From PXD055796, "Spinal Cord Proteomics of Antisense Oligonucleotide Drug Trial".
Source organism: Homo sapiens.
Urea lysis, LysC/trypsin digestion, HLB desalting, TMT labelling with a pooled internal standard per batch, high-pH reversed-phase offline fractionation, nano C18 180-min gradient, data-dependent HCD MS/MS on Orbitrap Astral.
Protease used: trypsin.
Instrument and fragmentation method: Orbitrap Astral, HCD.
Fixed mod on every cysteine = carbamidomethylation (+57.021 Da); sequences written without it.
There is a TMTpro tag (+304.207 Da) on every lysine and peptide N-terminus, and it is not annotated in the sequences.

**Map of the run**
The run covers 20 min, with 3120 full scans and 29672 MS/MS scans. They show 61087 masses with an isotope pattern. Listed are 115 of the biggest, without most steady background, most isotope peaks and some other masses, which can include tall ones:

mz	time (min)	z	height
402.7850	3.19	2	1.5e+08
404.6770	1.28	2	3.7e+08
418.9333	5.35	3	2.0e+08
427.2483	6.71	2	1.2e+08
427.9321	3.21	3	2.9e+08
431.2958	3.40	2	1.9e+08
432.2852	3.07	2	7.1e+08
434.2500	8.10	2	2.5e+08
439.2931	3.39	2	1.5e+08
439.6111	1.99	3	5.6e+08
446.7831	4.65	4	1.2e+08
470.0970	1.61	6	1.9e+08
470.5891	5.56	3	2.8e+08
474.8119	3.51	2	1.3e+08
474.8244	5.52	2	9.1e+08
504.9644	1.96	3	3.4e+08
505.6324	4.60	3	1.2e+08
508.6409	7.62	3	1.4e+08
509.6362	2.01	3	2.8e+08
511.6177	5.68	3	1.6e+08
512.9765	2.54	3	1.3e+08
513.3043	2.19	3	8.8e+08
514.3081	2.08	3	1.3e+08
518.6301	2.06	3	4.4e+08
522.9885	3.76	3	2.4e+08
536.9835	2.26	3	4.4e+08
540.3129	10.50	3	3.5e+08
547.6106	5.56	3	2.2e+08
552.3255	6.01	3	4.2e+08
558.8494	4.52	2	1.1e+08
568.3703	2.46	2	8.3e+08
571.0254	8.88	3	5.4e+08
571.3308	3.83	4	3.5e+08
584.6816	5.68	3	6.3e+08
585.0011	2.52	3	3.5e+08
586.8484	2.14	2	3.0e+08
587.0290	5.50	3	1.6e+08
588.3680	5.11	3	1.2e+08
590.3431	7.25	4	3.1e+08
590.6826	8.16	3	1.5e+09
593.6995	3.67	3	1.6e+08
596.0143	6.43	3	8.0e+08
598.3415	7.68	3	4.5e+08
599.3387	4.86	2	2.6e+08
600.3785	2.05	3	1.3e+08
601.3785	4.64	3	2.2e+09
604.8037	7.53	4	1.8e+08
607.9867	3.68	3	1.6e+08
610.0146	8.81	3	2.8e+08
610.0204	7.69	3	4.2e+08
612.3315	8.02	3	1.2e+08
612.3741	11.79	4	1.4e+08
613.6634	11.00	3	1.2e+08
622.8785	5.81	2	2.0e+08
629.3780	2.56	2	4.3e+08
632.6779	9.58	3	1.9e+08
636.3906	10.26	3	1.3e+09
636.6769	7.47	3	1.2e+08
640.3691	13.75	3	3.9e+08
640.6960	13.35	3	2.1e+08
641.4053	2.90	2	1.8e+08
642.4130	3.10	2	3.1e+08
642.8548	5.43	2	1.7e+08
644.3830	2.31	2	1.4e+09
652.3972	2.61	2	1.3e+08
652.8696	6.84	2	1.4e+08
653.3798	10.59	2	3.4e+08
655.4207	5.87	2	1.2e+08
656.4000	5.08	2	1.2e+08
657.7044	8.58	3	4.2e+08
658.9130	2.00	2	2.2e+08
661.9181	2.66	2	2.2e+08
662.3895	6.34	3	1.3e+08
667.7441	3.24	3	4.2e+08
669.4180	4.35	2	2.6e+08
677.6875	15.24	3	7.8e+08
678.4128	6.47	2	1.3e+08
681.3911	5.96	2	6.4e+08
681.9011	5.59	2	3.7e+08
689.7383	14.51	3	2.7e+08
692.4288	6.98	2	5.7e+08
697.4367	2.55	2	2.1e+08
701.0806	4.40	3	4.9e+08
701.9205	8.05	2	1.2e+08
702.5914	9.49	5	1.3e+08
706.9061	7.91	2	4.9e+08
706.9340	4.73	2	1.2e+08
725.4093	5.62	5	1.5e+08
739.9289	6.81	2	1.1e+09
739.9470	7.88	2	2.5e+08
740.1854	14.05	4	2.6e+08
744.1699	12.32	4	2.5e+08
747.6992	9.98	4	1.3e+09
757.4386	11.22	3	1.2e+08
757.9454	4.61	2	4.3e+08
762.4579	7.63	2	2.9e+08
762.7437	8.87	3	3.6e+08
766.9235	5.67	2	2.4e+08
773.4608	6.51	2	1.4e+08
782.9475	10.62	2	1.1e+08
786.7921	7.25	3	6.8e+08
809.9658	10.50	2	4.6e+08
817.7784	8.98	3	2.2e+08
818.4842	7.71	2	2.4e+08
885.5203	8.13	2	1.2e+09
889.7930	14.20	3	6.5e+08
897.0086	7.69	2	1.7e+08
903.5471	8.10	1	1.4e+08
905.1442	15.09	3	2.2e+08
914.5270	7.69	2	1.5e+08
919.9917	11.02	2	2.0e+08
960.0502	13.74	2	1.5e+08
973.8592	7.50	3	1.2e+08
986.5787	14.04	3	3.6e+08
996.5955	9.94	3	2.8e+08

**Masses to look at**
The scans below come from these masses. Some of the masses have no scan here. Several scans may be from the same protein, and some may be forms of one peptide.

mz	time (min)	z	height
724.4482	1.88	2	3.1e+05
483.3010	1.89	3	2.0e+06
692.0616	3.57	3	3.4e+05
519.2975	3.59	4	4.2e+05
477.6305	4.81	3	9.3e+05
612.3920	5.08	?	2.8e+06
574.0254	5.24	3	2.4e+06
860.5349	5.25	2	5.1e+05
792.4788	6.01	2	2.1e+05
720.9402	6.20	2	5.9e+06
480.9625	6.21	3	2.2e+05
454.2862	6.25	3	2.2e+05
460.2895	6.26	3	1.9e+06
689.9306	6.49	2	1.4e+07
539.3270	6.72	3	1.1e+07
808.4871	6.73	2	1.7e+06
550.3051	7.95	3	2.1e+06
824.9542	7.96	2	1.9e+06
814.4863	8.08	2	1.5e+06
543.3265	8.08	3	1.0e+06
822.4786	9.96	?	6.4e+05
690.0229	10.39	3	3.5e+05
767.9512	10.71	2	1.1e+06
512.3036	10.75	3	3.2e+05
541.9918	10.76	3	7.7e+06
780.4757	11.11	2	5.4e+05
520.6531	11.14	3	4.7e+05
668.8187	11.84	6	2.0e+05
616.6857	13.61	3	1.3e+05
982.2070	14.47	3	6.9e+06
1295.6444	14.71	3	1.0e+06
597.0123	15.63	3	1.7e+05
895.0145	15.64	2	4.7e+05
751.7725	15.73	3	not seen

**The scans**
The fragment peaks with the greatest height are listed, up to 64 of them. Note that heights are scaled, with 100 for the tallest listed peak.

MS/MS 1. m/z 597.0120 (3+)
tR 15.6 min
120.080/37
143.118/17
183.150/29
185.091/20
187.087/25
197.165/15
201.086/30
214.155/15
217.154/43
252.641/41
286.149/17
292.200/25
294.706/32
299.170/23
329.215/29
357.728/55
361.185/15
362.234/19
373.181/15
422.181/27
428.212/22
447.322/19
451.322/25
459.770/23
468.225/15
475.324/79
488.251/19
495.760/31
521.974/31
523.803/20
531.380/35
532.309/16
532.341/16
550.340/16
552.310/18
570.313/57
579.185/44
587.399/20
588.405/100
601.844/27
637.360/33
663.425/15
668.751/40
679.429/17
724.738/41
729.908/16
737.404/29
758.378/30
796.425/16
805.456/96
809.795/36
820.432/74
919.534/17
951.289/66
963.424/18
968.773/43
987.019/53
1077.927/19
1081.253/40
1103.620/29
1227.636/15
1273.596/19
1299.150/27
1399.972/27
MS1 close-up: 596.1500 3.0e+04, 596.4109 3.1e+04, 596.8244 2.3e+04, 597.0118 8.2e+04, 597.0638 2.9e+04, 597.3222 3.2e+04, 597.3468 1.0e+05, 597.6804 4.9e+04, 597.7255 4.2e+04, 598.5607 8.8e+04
Likeliest peptide: GLLCGLGAGVAEAVVV, very likely
Protein: Tricarboxylate transport protein, mitochondrial (SLC25A1, P53007)
What each peak is:
588.41 → b(3)+
805.46 → b(5)+
475.32 → b(2)+
217.15 → y(2)+
1103.62 → b(9)+
362.23 → b(1)+
447.32 → a(2)+

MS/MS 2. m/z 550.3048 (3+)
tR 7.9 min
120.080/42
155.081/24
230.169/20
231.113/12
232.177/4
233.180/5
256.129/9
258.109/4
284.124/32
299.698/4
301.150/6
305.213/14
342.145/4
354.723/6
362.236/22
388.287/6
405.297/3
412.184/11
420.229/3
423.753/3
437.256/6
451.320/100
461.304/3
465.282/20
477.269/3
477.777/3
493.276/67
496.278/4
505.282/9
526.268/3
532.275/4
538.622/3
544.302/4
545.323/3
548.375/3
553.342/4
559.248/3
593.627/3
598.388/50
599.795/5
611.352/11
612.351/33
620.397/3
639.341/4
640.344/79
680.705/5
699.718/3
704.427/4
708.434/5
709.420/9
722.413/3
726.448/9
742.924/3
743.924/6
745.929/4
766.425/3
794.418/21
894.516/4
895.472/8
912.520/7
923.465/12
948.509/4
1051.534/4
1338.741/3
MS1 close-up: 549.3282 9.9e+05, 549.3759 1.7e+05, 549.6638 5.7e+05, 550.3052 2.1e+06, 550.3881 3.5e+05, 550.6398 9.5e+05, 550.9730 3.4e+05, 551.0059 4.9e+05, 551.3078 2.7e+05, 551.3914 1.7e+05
Likeliest peptide: GMFPGEQFK, near certain
Protein: 1-acyl-sn-glycerol-3-phosphate acyltransferase gamma (AGPAT3, Q9NRZ7)
What each peak is:
451.32 → y(1)+
640.34 → b(3)+
493.28 → b(2)+
598.39 → y(2)+
120.08 → immonium F
612.35 → a(3)+
284.12 → int. PGE
155.08 → int. PG
362.24 → b(1)+
794.42 → b(5)+
465.28 → a(2)+
305.21 → cleaved tag
923.47 → b(6)+
412.18 → int. PGEQ
726.45 → y(3)+
505.28 → y(6)++
709.42 → y(3)-NH3+
895.47 → a(6)+
912.52 → y(5)+
708.43 → y(3)-H2O+
258.11 → int. EQ
544.30 → prec-H2O+++
299.70 → y(2)++
496.28 → y(6)-H2O++
766.43 → a(5)+
559.25 → int. PGEQF

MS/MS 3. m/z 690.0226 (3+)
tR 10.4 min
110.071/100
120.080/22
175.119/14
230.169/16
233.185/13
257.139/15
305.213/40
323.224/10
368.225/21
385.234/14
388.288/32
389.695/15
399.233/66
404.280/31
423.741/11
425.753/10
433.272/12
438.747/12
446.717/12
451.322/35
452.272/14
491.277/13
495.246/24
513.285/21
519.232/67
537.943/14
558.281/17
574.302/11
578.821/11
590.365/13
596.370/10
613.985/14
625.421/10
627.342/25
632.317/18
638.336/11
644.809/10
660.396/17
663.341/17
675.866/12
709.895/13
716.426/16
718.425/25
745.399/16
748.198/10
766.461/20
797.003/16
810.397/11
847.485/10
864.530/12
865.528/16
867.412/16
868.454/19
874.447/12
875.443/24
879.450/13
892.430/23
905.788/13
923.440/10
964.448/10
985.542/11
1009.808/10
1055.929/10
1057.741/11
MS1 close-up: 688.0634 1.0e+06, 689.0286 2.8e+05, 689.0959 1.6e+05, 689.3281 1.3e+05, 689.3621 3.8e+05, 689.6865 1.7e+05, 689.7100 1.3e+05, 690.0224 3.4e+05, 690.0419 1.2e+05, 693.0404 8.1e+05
Likeliest peptide: VWQCGGSLEIIPCSR as its M+2 isotope, near certain
Protein: Polypeptide N-acetylgalactosaminyltransferase 2 (GALNT2, Q10471)
What each peak is:
519.23 → y(4)+
305.21 → cleaved tag
404.28 → b(1)+
718.43 → b(3)+
875.44 → y(7)+ iso1
632.32 → y(5)+
745.40 → y(6)+
175.12 → y(1)+
590.37 → b(2)+
874.45 → y(7)+

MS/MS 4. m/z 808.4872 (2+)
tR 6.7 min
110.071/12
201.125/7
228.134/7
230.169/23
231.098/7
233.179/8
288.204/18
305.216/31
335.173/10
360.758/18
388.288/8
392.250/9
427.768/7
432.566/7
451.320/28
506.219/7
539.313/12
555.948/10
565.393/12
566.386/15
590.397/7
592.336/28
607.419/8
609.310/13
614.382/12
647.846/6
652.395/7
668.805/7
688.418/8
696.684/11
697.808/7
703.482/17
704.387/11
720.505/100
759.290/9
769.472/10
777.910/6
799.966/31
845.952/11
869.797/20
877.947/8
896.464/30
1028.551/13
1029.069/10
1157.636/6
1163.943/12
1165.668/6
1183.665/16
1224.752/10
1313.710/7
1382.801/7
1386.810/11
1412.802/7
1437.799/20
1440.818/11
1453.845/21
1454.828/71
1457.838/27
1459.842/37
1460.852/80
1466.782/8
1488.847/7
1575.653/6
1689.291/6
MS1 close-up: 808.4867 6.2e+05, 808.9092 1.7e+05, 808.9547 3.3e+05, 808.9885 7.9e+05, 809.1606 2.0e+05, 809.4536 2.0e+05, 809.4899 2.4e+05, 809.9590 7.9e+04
Likeliest peptide: SFLEDIRK, near certain
Protein: 6-phosphogluconate dehydrogenase, decarboxylating (PGD, P52209)
What each peak is:
720.51 → y(3)+
305.22 → cleaved tag
799.97 → prec-NH3++
896.46 → b(5)+
451.32 → y(1)+
703.48 → y(3)-NH3+
539.31 → b(2)+
392.25 → b(1)+
607.42 → y(2)+
652.40 → b(3)+
590.40 → y(2)-NH3+
1165.67 → b(7)+

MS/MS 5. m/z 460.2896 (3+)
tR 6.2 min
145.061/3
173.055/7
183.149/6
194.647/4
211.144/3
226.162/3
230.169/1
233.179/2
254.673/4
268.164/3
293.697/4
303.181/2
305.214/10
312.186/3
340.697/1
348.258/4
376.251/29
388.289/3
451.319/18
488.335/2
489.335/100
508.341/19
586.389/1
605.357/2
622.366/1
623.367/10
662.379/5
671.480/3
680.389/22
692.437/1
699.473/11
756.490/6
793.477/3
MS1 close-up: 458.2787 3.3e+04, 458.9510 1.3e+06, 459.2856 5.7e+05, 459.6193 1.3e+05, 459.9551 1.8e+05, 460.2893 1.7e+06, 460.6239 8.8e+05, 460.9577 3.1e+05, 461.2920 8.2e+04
Likeliest peptide: ALPLGN[+0.9840]GK, near certain
Protein: Sodium- and chloride-dependent GABA transporter 3 (SLC6A11, P48066)
What each peak is:
489.34 → b(2)+
376.25 → b(1)+
680.39 → y(4)+
508.34 → y(2)+
451.32 → y(1)+
699.47 → b(4)+
305.21 → cleaved tag
623.37 → y(3)+
173.06 → int. GN[+0.9840]
756.49 → b(5)+
183.15 → int. LP-CO
662.38 → y(4)-H2O+
254.67 → y(2)++
348.26 → a(1)+
145.06 → int. GN[+0.9840]-CO
671.48 → a(4)+
793.48 → y(5)+
312.19 → y(3)++
268.16 → int. PLG
211.14 → int. LP
226.16 → y(1)++
605.36 → y(3)-H2O+
586.39 → b(3)+
340.70 → y(4)++

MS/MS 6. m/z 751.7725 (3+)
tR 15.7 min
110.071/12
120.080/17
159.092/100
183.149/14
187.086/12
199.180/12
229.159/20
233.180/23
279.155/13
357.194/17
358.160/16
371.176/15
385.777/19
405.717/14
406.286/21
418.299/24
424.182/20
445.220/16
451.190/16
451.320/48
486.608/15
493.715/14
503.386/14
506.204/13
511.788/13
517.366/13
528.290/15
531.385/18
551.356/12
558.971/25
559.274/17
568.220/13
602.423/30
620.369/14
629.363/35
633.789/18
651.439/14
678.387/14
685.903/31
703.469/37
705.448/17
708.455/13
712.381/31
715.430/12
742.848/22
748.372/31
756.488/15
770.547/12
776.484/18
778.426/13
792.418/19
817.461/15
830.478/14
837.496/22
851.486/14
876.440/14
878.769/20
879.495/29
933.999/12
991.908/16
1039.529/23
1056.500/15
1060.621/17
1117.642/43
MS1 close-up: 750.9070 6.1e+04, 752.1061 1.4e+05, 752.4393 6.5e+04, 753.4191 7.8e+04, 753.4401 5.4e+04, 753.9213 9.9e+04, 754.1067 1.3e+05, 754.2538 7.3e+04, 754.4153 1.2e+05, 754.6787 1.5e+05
Likeliest peptide: ILATLEDGWLEGSLK, near certain
Protein: Dynamin-binding protein (DNMBP, Q6XZF7)
What each peak is:
159.09 → immonium W
451.32 → y(1)+
1117.64 → b(8)+
703.47 → b(4)+
602.42 → b(3)+
418.30 → b(1)+
837.50 → y(5)+
531.39 → b(2)+
357.19 → int. GWL
1060.62 → b(7)+
358.16 → int. LED
503.39 → a(2)+
651.44 → y(3)+
708.46 → y(4)+

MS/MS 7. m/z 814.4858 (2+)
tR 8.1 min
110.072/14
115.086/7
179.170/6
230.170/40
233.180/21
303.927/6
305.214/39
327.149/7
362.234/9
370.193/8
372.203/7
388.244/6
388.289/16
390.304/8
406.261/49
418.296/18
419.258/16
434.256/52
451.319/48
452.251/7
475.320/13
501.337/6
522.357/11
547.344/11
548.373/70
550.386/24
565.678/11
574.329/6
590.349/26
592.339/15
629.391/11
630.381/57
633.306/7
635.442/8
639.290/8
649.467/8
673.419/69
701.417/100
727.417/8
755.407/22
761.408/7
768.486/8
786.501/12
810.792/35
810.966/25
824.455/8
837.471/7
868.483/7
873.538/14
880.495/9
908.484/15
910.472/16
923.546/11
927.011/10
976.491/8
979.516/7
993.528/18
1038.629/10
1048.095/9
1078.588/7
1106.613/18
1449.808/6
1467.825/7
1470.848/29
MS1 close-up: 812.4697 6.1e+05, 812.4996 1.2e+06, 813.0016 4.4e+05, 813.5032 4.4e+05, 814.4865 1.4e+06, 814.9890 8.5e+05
Likeliest peptide: IGDGNFAVVK, near certain
Protein: Serine/threonine-protein kinase DCLK1 (DCLK1, O15075) (or a close relative)
What each peak is:
451.32 → y(1)+
305.21 → cleaved tag
590.35 → b(3)+
550.39 → y(2)+
418.30 → b(1)+
908.48 → b(6)+
475.32 → b(2)+
1038.63 → y(7)+
390.30 → a(1)+
649.47 → y(3)+
1078.59 → b(8)+
979.52 → b(7)+
761.41 → b(5)+

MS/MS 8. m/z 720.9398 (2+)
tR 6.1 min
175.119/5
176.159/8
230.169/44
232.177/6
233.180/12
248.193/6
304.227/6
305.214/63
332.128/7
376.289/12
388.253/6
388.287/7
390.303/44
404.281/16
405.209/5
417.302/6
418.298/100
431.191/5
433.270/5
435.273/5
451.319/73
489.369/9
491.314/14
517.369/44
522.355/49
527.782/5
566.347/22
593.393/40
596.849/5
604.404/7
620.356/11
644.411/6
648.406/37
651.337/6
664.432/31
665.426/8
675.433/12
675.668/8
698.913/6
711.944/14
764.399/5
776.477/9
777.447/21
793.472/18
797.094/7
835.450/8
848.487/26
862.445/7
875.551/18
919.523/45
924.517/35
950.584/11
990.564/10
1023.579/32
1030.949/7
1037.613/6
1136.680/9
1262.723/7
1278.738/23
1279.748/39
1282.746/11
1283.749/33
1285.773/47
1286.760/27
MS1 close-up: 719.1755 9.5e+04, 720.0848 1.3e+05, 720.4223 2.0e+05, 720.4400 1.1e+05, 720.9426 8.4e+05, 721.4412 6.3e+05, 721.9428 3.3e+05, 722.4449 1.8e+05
Likeliest peptide: IVMEAAAK, near certain
Protein: Aldehyde dehydrogenase family 3 member A2 (ALDH3A2, P51648)
What each peak is:
418.30 → b(1)+
451.32 → y(1)+
305.21 → cleaved tag
522.36 → y(2)+
919.52 → b(6)+
390.30 → a(1)+
517.37 → b(2)+
593.39 → y(3)+
648.41 → b(3)+
924.52 → y(6)+
1023.58 → y(7)+
664.43 → y(4)+
848.49 → b(5)+
777.45 → b(4)+
793.47 → y(5)+
990.56 → b(7)+
489.37 → a(2)+
332.13 → int. MEA

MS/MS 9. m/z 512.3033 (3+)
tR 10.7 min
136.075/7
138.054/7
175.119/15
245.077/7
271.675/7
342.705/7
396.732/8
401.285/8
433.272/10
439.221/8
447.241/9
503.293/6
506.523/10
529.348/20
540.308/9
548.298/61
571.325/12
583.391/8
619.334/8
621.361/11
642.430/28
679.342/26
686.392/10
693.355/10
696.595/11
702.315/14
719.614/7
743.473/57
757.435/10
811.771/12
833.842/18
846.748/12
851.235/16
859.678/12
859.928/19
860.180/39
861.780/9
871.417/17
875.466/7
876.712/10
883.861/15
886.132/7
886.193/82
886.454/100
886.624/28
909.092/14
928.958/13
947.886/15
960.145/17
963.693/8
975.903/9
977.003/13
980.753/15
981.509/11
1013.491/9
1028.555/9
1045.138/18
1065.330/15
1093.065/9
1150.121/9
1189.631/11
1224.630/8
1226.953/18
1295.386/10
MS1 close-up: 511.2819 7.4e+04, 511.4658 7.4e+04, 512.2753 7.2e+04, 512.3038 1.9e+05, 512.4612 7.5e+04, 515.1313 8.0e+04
Likeliest peptide: QDMLTLQIIR, near certain
Protein: Phosphatidylinositol 4,5-bisphosphate 3-kinase catalytic subunit alpha isoform (PIK3CA, P42336)
What each peak is:
548.30 → b(2)+
743.47 → y(6)+
642.43 → y(5)+
679.34 → b(3)+
529.35 → y(4)+
175.12 → y(1)+
433.27 → b(1)+
401.29 → y(3)+
875.47 → b(5)-H2O+

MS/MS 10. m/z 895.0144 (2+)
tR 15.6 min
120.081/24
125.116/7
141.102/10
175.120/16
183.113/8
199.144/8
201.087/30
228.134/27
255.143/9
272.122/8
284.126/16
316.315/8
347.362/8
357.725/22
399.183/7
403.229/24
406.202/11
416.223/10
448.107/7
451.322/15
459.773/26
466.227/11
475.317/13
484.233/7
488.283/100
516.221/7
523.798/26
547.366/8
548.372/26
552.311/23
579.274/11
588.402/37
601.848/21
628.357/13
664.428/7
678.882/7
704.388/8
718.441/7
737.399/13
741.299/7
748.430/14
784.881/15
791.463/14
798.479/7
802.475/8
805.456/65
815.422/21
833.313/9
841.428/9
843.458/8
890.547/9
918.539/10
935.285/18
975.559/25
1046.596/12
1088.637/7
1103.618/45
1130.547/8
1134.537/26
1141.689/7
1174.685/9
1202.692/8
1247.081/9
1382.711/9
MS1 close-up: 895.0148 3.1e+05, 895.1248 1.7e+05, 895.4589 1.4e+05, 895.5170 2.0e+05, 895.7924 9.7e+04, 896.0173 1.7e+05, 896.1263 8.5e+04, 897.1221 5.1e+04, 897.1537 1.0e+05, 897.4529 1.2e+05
The same neutral mass as scan 1, in a different charge state and at about the same time. The peaks in common include that scan's b(2)+, b(3)+, b(5)+ and b(9)+.
Likeliest peptide: GLLCGLGAGVAEAVVV, near certain
Protein: Tricarboxylate transport protein, mitochondrial (SLC25A1, P53007)
What each peak is:
805.46 → b(5)+
1103.62 → b(9)+
588.40 → b(3)+
228.13 → int. GLG
975.56 → b(7)+
748.43 → b(4)+
475.32 → b(2)+
1046.60 → b(8)+
918.54 → b(6)+
1174.69 → a(10)+
890.55 → a(6)+
199.14 → y(2)-H2O+
1202.69 → b(10)+
272.12 → int. AEA

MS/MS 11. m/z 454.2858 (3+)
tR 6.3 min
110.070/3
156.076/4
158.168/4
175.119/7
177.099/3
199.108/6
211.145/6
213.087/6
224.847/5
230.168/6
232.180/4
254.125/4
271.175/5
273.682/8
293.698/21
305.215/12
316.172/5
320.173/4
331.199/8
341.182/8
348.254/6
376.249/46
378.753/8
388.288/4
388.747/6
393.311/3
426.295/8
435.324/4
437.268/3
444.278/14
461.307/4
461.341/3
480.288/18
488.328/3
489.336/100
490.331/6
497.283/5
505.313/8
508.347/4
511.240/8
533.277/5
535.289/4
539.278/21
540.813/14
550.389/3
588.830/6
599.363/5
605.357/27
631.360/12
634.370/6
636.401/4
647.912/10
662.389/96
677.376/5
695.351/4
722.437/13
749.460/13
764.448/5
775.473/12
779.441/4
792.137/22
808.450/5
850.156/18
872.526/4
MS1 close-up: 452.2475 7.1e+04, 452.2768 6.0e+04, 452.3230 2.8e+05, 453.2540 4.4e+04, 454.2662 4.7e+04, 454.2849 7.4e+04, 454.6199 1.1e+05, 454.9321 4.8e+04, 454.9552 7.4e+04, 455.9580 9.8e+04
Against scan 5, this peptide measures about 18.01 Da lighter. Recurring here: scan 5's b(1)+, b(2)+ and y(2)+. Moved by the same mass: that scan's y(3)+ to 605.36, y(4)+ to 662.39, y(5)+ to 775.47.
Likeliest peptide: ALPLGN[-17.0265]GK, likely
Protein: Sodium- and chloride-dependent GABA transporter 3 (SLC6A11, P48066), if the peptide is right
What each peak is:
489.34 → b(2)+
662.39 → y(4)+
376.25 → b(1)+
605.36 → y(3)+
775.47 → y(5)+
211.15 → int. LP
348.25 → a(1)+
508.35 → y(2)+
872.53 → y(6)+
461.34 → a(2)+

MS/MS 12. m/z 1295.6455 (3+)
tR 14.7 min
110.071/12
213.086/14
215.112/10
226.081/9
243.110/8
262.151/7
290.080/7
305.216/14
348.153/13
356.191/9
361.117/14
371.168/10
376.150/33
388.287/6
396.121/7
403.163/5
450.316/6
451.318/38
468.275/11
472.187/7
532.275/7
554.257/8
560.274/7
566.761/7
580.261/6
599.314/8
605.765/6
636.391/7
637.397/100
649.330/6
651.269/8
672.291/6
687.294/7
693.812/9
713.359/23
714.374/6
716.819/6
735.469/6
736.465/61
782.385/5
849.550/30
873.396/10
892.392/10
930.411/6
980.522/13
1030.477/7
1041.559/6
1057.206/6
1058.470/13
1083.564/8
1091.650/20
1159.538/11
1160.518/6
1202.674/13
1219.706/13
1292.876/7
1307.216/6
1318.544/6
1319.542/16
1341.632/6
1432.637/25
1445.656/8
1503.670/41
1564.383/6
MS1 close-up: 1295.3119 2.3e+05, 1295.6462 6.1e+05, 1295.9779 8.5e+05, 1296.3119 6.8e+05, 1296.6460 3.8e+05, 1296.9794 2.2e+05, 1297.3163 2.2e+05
Likeliest peptide: YMNCGQTCIAPDYILCEASLQNQIVWK as its M+1 isotope, near certain
Protein: Aldehyde dehydrogenase family 3 member A2 (ALDH3A2, P51648)
What each peak is:
637.40 → y(2)+
736.47 → y(3)+
1503.67 → b(10)+
451.32 → y(1)+
376.15 → int. PDY
849.55 → y(4)+
1432.64 → b(9)+
713.36 → b(3)+
1091.65 → y(6)+
1319.54 → b(8)+
213.09 → int. PD
361.12 → int. CEA
1219.71 → y(7)+
1202.67 → y(7)-NH3+
1058.47 → b(6)+
468.28 → b(1)+
873.40 → b(4)+
215.11 → int. QN-CO
371.17 → int. QNQ
356.19 → int. LQN
243.11 → int. QN
599.31 → b(2)+
290.08 → int. CE
1030.48 → a(6)+
930.41 → b(5)+
403.16 → int. LCE

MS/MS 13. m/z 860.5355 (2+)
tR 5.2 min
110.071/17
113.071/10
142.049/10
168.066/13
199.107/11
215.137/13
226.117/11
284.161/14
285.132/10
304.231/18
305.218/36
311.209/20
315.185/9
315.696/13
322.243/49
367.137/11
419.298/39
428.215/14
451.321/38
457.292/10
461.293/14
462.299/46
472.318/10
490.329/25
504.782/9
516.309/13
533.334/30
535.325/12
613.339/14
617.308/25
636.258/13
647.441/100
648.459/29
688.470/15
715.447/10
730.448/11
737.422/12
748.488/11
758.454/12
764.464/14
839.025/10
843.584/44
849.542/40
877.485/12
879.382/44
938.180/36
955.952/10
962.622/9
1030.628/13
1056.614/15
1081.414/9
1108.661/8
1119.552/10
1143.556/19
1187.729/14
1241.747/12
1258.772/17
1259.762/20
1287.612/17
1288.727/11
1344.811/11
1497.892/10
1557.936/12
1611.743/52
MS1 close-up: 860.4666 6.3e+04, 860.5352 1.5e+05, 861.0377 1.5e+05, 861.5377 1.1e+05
Likeliest peptide: R[+0.9840]APQITTPVK, very likely
Protein: Reticulon-1 (RTN1, Q16799)
What each peak is:
647.44 → y(3)+
462.30 → b(1)+
849.54 → y(5)+
451.32 → y(1)+
533.33 → b(2)+
1258.77 → y(9)+
1056.61 → b(7)-NH3+
1187.73 → y(8)+
516.31 → b(2)-NH3+
758.45 → b(4)+
1241.75 → y(9)-NH3+
748.49 → y(4)+
962.62 → y(6)+

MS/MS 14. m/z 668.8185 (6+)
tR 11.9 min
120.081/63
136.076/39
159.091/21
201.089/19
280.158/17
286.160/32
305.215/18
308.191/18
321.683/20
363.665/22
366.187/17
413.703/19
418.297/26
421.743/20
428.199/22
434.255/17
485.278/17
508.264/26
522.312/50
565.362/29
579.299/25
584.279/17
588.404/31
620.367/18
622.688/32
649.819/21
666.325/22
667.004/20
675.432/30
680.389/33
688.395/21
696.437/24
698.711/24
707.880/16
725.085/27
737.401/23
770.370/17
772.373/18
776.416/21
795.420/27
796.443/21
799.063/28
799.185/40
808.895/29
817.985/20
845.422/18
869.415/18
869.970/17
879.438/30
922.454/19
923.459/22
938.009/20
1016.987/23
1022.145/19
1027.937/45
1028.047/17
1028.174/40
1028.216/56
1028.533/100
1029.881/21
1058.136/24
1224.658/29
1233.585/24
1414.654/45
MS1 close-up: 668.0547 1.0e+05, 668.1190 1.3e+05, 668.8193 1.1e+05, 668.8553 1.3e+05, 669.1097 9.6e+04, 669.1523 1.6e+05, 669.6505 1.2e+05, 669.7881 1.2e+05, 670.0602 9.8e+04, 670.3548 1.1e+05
Likeliest peptide: EHAVTMPCTWVMACAYAPSGCAIACGGLDNK as its M+1 isotope, likely
Protein: Guanine nucleotide-binding protein subunit beta-5 (GNB5, O14775), if the peptide is right
What each peak is:
136.08 → immonium Y
680.39 → y(3)+
286.16 → b(2)++
565.36 → y(2)+
808.90 → b(11)++
666.33 → b(9)++
159.09 → immonium W
421.74 → b(5)++
321.68 → b(3)++
305.22 → cleaved tag
434.26 → b(1)+
770.37 → y(12)++

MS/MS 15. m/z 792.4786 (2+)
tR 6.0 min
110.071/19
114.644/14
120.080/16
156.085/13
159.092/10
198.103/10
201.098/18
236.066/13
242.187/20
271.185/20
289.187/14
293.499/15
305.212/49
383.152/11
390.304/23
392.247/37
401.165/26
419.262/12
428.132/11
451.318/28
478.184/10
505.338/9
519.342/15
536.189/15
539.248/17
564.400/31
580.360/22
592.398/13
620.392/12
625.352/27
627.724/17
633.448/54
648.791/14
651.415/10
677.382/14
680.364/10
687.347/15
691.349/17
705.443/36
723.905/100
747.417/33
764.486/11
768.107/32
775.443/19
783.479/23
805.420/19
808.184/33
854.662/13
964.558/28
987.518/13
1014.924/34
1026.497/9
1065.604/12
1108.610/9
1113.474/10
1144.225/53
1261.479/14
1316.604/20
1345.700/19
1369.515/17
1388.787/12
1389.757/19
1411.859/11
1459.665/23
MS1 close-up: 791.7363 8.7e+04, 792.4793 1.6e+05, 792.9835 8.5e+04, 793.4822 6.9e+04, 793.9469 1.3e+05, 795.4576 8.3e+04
Likeliest peptide: LTTPSTDLK, very likely
Protein: Sodium- and chloride-dependent GABA transporter 3 (SLC6A11, P48066)
What each peak is:
305.21 → cleaved tag
564.40 → y(2)+
964.56 → y(6)+
451.32 → y(1)+
390.30 → a(1)+
519.34 → b(2)+
592.40 → a(3)+
1065.60 → y(7)+
620.39 → b(3)+

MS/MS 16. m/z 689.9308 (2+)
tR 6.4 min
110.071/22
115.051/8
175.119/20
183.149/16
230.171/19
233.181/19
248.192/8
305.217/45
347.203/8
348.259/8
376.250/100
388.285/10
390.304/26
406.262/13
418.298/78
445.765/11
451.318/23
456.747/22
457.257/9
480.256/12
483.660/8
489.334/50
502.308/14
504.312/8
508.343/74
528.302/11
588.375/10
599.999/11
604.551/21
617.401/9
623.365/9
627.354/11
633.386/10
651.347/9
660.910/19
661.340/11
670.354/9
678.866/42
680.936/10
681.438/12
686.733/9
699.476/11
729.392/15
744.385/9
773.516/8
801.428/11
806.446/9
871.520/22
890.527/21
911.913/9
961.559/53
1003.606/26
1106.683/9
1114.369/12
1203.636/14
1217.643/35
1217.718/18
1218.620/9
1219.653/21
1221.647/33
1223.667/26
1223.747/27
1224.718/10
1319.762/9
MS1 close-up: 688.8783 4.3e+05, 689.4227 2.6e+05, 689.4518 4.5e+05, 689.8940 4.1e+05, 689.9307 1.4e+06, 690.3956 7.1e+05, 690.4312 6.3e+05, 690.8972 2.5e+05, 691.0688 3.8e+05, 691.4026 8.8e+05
The same neutral mass as scan 5, in a different charge state and at about the same time. Shared peaks include that scan's b(1)+, b(2)+, b(4)+, y(1)+, y(2)+ and y(3)+.
Likeliest peptide: ALPLGN[+0.9840]GK, near certain
Protein: Sodium- and chloride-dependent GABA transporter 3 (SLC6A11, P48066)
What each peak is:
376.25 → b(1)+
508.34 → y(2)+
489.33 → b(2)+
1003.61 → y(7)+
451.32 → y(1)+
871.52 → b(6)+
890.53 → y(6)+
502.31 → y(7)++
699.48 → b(4)+
445.77 → y(6)++
623.37 → y(3)+
348.26 → a(1)+

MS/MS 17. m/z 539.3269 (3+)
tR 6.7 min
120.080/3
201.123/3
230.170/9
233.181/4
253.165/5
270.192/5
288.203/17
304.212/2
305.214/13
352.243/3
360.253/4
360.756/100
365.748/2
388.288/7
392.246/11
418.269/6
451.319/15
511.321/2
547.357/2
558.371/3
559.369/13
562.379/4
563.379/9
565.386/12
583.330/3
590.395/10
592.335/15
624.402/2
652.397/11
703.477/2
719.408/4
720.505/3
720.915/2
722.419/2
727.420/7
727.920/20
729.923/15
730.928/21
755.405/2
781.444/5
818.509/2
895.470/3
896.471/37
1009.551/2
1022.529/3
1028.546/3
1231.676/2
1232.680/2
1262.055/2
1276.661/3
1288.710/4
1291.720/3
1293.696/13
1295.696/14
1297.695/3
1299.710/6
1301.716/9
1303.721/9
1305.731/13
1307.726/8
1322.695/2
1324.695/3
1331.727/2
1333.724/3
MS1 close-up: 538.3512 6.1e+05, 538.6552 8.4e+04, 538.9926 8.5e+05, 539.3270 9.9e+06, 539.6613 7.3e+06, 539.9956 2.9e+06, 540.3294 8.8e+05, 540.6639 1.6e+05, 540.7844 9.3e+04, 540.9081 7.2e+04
The same neutral mass as scan 4, at another charge and at about the same time. The peaks in common include that scan's b(1)+, b(3)+, b(5)+, y(1)+ and y(3)+.
Likeliest peptide: SFLEDIRK, near certain
Protein: 6-phosphogluconate dehydrogenase, decarboxylating (PGD, P52209)
What each peak is:
360.76 → y(3)++
896.47 → b(5)+
451.32 → y(1)+
305.21 → cleaved tag
392.25 → b(1)+
652.40 → b(3)+
590.40 → y(2)-NH3+
418.27 → y(4)++
781.44 → b(4)+
270.19 → int. IR
720.51 → y(3)+
120.08 → immonium F
583.33 → b(7)++
352.24 → y(3)-NH3++
1009.55 → b(6)+
511.32 → a(2)+
818.51 → y(4)-NH3+
624.40 → a(3)+
703.48 → y(3)-NH3+
304.21 → y(2)++

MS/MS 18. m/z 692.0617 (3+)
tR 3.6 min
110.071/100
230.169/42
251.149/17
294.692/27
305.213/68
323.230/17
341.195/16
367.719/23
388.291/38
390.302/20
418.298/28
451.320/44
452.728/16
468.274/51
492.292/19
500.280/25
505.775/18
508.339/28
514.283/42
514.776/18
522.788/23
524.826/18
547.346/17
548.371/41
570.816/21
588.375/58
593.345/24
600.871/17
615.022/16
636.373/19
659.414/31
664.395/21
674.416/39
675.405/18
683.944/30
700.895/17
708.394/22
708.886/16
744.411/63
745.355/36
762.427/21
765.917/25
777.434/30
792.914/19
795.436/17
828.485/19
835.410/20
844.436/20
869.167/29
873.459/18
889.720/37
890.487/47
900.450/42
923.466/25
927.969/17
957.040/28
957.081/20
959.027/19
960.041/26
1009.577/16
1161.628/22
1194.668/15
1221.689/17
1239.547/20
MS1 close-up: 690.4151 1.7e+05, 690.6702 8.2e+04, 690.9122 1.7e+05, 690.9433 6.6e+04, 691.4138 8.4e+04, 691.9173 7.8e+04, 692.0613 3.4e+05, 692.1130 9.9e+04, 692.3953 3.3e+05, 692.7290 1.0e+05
Likeliest peptide: IEQSQHLFQAHK, near certain
Protein: Arfaptin-1 (ARFIP1, P53367)
What each peak is:
110.07 → immonium H
305.21 → cleaved tag
744.41 → b(4)-H2O+
588.38 → y(2)+
890.49 → b(5)+
451.32 → y(1)+
514.28 → b(6)++
659.41 → y(3)+
418.30 → b(1)+
294.69 → y(2)++
708.39 → b(9)++
570.82 → b(7)++
762.43 → b(4)+
390.30 → a(1)+
873.46 → b(5)-NH3+
675.41 → b(3)+
547.35 → b(2)+

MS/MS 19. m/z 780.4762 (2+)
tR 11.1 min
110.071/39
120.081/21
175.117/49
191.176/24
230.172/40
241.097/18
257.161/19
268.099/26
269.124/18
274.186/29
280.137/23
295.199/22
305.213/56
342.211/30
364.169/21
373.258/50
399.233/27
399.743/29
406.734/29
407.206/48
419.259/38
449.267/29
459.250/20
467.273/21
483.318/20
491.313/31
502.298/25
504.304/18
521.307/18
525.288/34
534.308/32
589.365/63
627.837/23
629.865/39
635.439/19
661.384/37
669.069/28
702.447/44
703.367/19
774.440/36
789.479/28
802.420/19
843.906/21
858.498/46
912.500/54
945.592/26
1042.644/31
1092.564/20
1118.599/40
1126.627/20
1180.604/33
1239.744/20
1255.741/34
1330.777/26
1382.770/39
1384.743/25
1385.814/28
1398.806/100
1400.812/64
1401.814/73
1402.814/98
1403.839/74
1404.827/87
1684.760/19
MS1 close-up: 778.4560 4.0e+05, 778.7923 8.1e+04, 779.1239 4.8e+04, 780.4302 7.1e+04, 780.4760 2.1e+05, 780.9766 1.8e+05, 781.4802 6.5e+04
Likeliest peptide: NVALSGVLEVVR, near certain
Protein: E3 ubiquitin-protein ligase TRIM65 (TRIM65, Q6PJ69)
What each peak is:
589.37 → b(3)+
305.21 → cleaved tag
373.26 → y(3)+
175.12 → y(1)+
858.50 → y(8)+
702.45 → b(4)+
419.26 → b(1)+
1042.64 → y(10)+
274.19 → y(2)+
1385.81 → b(11)+
789.48 → b(5)+
502.30 → y(4)+
257.16 → y(2)-NH3+

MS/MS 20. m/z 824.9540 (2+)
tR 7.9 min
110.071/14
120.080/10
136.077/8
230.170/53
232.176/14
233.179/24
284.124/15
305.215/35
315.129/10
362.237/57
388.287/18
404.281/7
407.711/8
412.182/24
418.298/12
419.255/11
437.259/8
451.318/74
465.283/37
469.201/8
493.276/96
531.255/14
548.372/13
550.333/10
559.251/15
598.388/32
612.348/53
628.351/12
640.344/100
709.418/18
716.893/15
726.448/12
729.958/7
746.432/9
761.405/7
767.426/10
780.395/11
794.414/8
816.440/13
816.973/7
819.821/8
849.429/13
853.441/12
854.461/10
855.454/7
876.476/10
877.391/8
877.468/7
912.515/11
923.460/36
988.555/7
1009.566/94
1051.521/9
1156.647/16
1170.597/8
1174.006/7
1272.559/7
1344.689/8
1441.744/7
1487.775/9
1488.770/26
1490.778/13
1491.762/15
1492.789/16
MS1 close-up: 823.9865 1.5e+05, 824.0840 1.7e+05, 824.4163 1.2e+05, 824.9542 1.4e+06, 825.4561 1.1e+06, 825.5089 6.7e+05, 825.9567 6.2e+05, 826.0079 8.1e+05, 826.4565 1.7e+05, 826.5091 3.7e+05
The same neutral mass as scan 2, at another charge and at about the same time. Shared peaks include scan 2's b(2)+, b(3)+, b(5)+, b(6)+, y(1)+, y(2)+, y(3)+ and y(5)+.
Likeliest peptide: GMFPGEQFK, near certain
Protein: 1-acyl-sn-glycerol-3-phosphate acyltransferase gamma (AGPAT3, Q9NRZ7)
What each peak is:
640.34 → b(3)+
493.28 → b(2)+
1009.57 → y(6)+
451.32 → y(1)+
362.24 → b(1)+
612.35 → a(3)+
465.28 → a(2)+
923.46 → b(6)+
305.22 → cleaved tag
598.39 → y(2)+
412.18 → int. PGEQ
709.42 → y(3)-NH3+
1156.65 → y(7)+
284.12 → int. PGE
559.25 → int. PGEQF
816.44 → prec-NH3++
726.45 → y(3)+
912.52 → y(5)+
120.08 → immonium F
315.13 → int. GEQ
1051.52 → b(7)+
794.41 → b(5)+

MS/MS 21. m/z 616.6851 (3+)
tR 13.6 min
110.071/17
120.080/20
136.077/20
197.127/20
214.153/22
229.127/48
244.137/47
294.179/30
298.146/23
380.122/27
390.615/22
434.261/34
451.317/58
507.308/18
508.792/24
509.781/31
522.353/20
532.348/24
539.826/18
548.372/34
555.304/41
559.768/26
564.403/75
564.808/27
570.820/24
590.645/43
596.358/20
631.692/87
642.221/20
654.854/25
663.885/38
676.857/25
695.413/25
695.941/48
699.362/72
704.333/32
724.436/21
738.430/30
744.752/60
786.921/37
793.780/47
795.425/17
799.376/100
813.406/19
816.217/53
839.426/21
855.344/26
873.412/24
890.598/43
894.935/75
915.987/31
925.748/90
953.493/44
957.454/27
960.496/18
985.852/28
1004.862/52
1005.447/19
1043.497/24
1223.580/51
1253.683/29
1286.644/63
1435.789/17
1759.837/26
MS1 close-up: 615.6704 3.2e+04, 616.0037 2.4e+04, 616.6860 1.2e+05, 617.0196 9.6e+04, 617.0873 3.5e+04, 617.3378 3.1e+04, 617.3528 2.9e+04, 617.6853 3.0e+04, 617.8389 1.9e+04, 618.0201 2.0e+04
Likeliest peptide: EYSDLMQLLK, likely
Protein: Dual 3',5'-cyclic-AMP and -GMP phosphodiesterase 11A (PDE11A, Q9HCR9), if the peptide is right
What each peak is:
799.38 → b(4)+
564.40 → y(2)+
451.32 → y(1)+
434.26 → b(1)+
1043.50 → b(6)+
136.08 → immonium Y

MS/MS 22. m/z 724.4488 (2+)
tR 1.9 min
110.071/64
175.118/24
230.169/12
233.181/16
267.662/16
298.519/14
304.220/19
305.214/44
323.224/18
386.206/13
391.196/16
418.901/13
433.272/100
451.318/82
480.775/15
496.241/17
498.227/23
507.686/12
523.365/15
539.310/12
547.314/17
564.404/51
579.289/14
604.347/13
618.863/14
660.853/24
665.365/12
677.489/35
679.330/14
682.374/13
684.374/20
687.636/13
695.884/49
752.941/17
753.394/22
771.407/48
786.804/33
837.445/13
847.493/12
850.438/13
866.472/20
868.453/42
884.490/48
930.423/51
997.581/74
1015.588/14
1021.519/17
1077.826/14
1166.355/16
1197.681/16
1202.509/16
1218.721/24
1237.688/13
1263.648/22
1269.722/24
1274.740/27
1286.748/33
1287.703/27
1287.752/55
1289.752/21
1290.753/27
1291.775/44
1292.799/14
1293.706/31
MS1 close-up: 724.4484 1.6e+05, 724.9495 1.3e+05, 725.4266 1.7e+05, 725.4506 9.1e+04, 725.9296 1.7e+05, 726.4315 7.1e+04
Likeliest peptide: QNHSILK, near certain
Protein: BAG family molecular chaperone regulator 5 (BAG5, Q9UL15)
What each peak is:
433.27 → b(1)+
451.32 → y(1)+
997.58 → b(6)+
110.07 → immonium H
564.40 → y(2)+
771.41 → b(4)+
884.49 → b(5)+
305.21 → cleaved tag
677.49 → y(3)+
753.39 → b(4)-H2O+
866.47 → b(5)-H2O+
684.37 → b(3)+
547.31 → b(2)+
386.21 → b(4)++

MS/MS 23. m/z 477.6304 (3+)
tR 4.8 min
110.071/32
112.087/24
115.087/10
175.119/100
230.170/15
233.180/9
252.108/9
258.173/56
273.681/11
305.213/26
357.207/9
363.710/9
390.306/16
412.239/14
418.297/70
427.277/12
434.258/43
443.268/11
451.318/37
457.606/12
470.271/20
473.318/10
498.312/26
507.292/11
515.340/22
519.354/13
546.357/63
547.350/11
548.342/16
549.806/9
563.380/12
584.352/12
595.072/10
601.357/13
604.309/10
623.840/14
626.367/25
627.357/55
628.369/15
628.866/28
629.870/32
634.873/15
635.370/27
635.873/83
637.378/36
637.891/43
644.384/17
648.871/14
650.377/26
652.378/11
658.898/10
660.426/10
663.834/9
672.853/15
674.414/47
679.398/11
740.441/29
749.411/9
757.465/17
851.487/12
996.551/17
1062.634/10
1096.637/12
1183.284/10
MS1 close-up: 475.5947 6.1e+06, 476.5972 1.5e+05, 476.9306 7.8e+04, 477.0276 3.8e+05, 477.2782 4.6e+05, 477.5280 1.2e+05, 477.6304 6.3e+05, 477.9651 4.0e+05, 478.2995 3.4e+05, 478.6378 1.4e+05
Likeliest peptide: LQQLEALRR, near certain
Protein: Aldehyde dehydrogenase family 3 member A2 (ALDH3A2, P51648)
What each peak is:
175.12 → y(1)+
418.30 → b(1)+
546.36 → b(2)+
258.17 → y(4)++
627.36 → y(5)-NH3+
674.41 → b(3)+
434.26 → y(7)-H2O++
740.44 → y(6)-NH3+
305.21 → cleaved tag
498.31 → y(4)-NH3+
626.37 → y(5)-H2O+
112.09 → immonium R-NH3
515.34 → y(4)+
470.27 → int. EALR
996.55 → y(8)-NH3+
644.38 → y(5)+
757.47 → y(6)+
390.31 → a(1)+
427.28 → y(3)-NH3+
507.29 → y(8)++
443.27 → y(7)++

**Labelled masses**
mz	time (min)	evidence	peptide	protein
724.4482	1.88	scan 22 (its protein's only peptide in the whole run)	QNHSILK	BAG5 (rests on one peptide)
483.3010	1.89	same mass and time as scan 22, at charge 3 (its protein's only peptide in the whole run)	QNHSILK	BAG5 (rests on one peptide)
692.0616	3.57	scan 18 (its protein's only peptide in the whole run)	IEQSQHLFQAHK	ARFIP1 (rests on one peptide)
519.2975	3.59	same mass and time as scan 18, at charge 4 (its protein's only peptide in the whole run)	IEQSQHLFQAHK	ARFIP1 (rests on one peptide)
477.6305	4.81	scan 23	LQQLEALRR	ALDH3A2
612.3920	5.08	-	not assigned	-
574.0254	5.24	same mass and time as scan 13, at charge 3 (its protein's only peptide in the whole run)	R[+0.9840]APQITTPVK	RTN1 (rests on one peptide)
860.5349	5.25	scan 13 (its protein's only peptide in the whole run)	R[+0.9840]APQITTPVK	RTN1 (rests on one peptide)
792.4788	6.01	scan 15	LTTPSTDLK	SLC6A11
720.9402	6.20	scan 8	IVMEAAAK	ALDH3A2
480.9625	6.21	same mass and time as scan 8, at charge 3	IVMEAAAK	ALDH3A2
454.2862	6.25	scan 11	ALPLGN[-17.0265]GK (uncertain)	SLC6A11, if the peptide is right
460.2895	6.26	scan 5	ALPLGN[+0.9840]GK	SLC6A11
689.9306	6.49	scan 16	ALPLGN[+0.9840]GK	SLC6A11
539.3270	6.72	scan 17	SFLEDIRK	PGD
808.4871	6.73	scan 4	SFLEDIRK	PGD
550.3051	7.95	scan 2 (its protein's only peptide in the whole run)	GMFPGEQFK	AGPAT3 (rests on one peptide)
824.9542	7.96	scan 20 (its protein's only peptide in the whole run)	GMFPGEQFK	AGPAT3 (rests on one peptide)
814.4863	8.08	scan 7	IGDGNFAVVK	DCLK1 (or a close relative)
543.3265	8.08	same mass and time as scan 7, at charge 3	IGDGNFAVVK	DCLK1 (or a close relative)
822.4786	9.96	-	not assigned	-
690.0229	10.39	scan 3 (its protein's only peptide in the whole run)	VWQCGGSLEIIPCSR as its M+2 isotope	GALNT2 (rests on one peptide)
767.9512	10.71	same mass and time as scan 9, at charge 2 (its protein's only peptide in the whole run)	QDMLTLQIIR	PIK3CA (rests on one peptide)
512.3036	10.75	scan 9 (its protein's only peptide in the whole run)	QDMLTLQIIR	PIK3CA (rests on one peptide)
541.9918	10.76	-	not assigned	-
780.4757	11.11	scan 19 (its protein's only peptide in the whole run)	NVALSGVLEVVR	TRIM65 (rests on one peptide)
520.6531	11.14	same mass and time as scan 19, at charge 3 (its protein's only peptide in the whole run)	NVALSGVLEVVR	TRIM65 (rests on one peptide)
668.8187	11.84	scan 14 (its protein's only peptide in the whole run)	EHAVTMPCTWVMACAYAPSGCAIACGGLDNK as its M+1 isotope (uncertain)	GNB5, if the peptide is right (rests on one peptide)
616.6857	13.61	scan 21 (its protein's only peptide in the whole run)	EYSDLMQLLK (uncertain)	PDE11A, if the peptide is right (rests on one peptide)
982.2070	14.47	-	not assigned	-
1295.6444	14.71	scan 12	YMNCGQTCIAPDYILCEASLQNQIVWK as its M+1 isotope	ALDH3A2
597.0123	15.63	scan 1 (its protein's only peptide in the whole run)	GLLCGLGAGVAEAVVV	SLC25A1 (rests on one peptide)
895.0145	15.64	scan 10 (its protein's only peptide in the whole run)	GLLCGLGAGVAEAVVV	SLC25A1 (rests on one peptide)
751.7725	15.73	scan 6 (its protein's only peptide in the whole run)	ILATLEDGWLEGSLK	DNMBP (rests on one peptide)

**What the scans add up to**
- Scans 5, 15 and 16: 2 peptides of Sodium- and chloride-dependent GABA transporter 3 (SLC6A11, P48066). These scans cover residues 6-13 and 587-595 of its 632 residues. Scan 11 may belong here too.
- Scans 8, 12 and 23: 3 peptides of Aldehyde dehydrogenase family 3 member A2 (ALDH3A2, P51648). These scans cover residues 24-32, 192-199 and 234-260 of its 485 residues.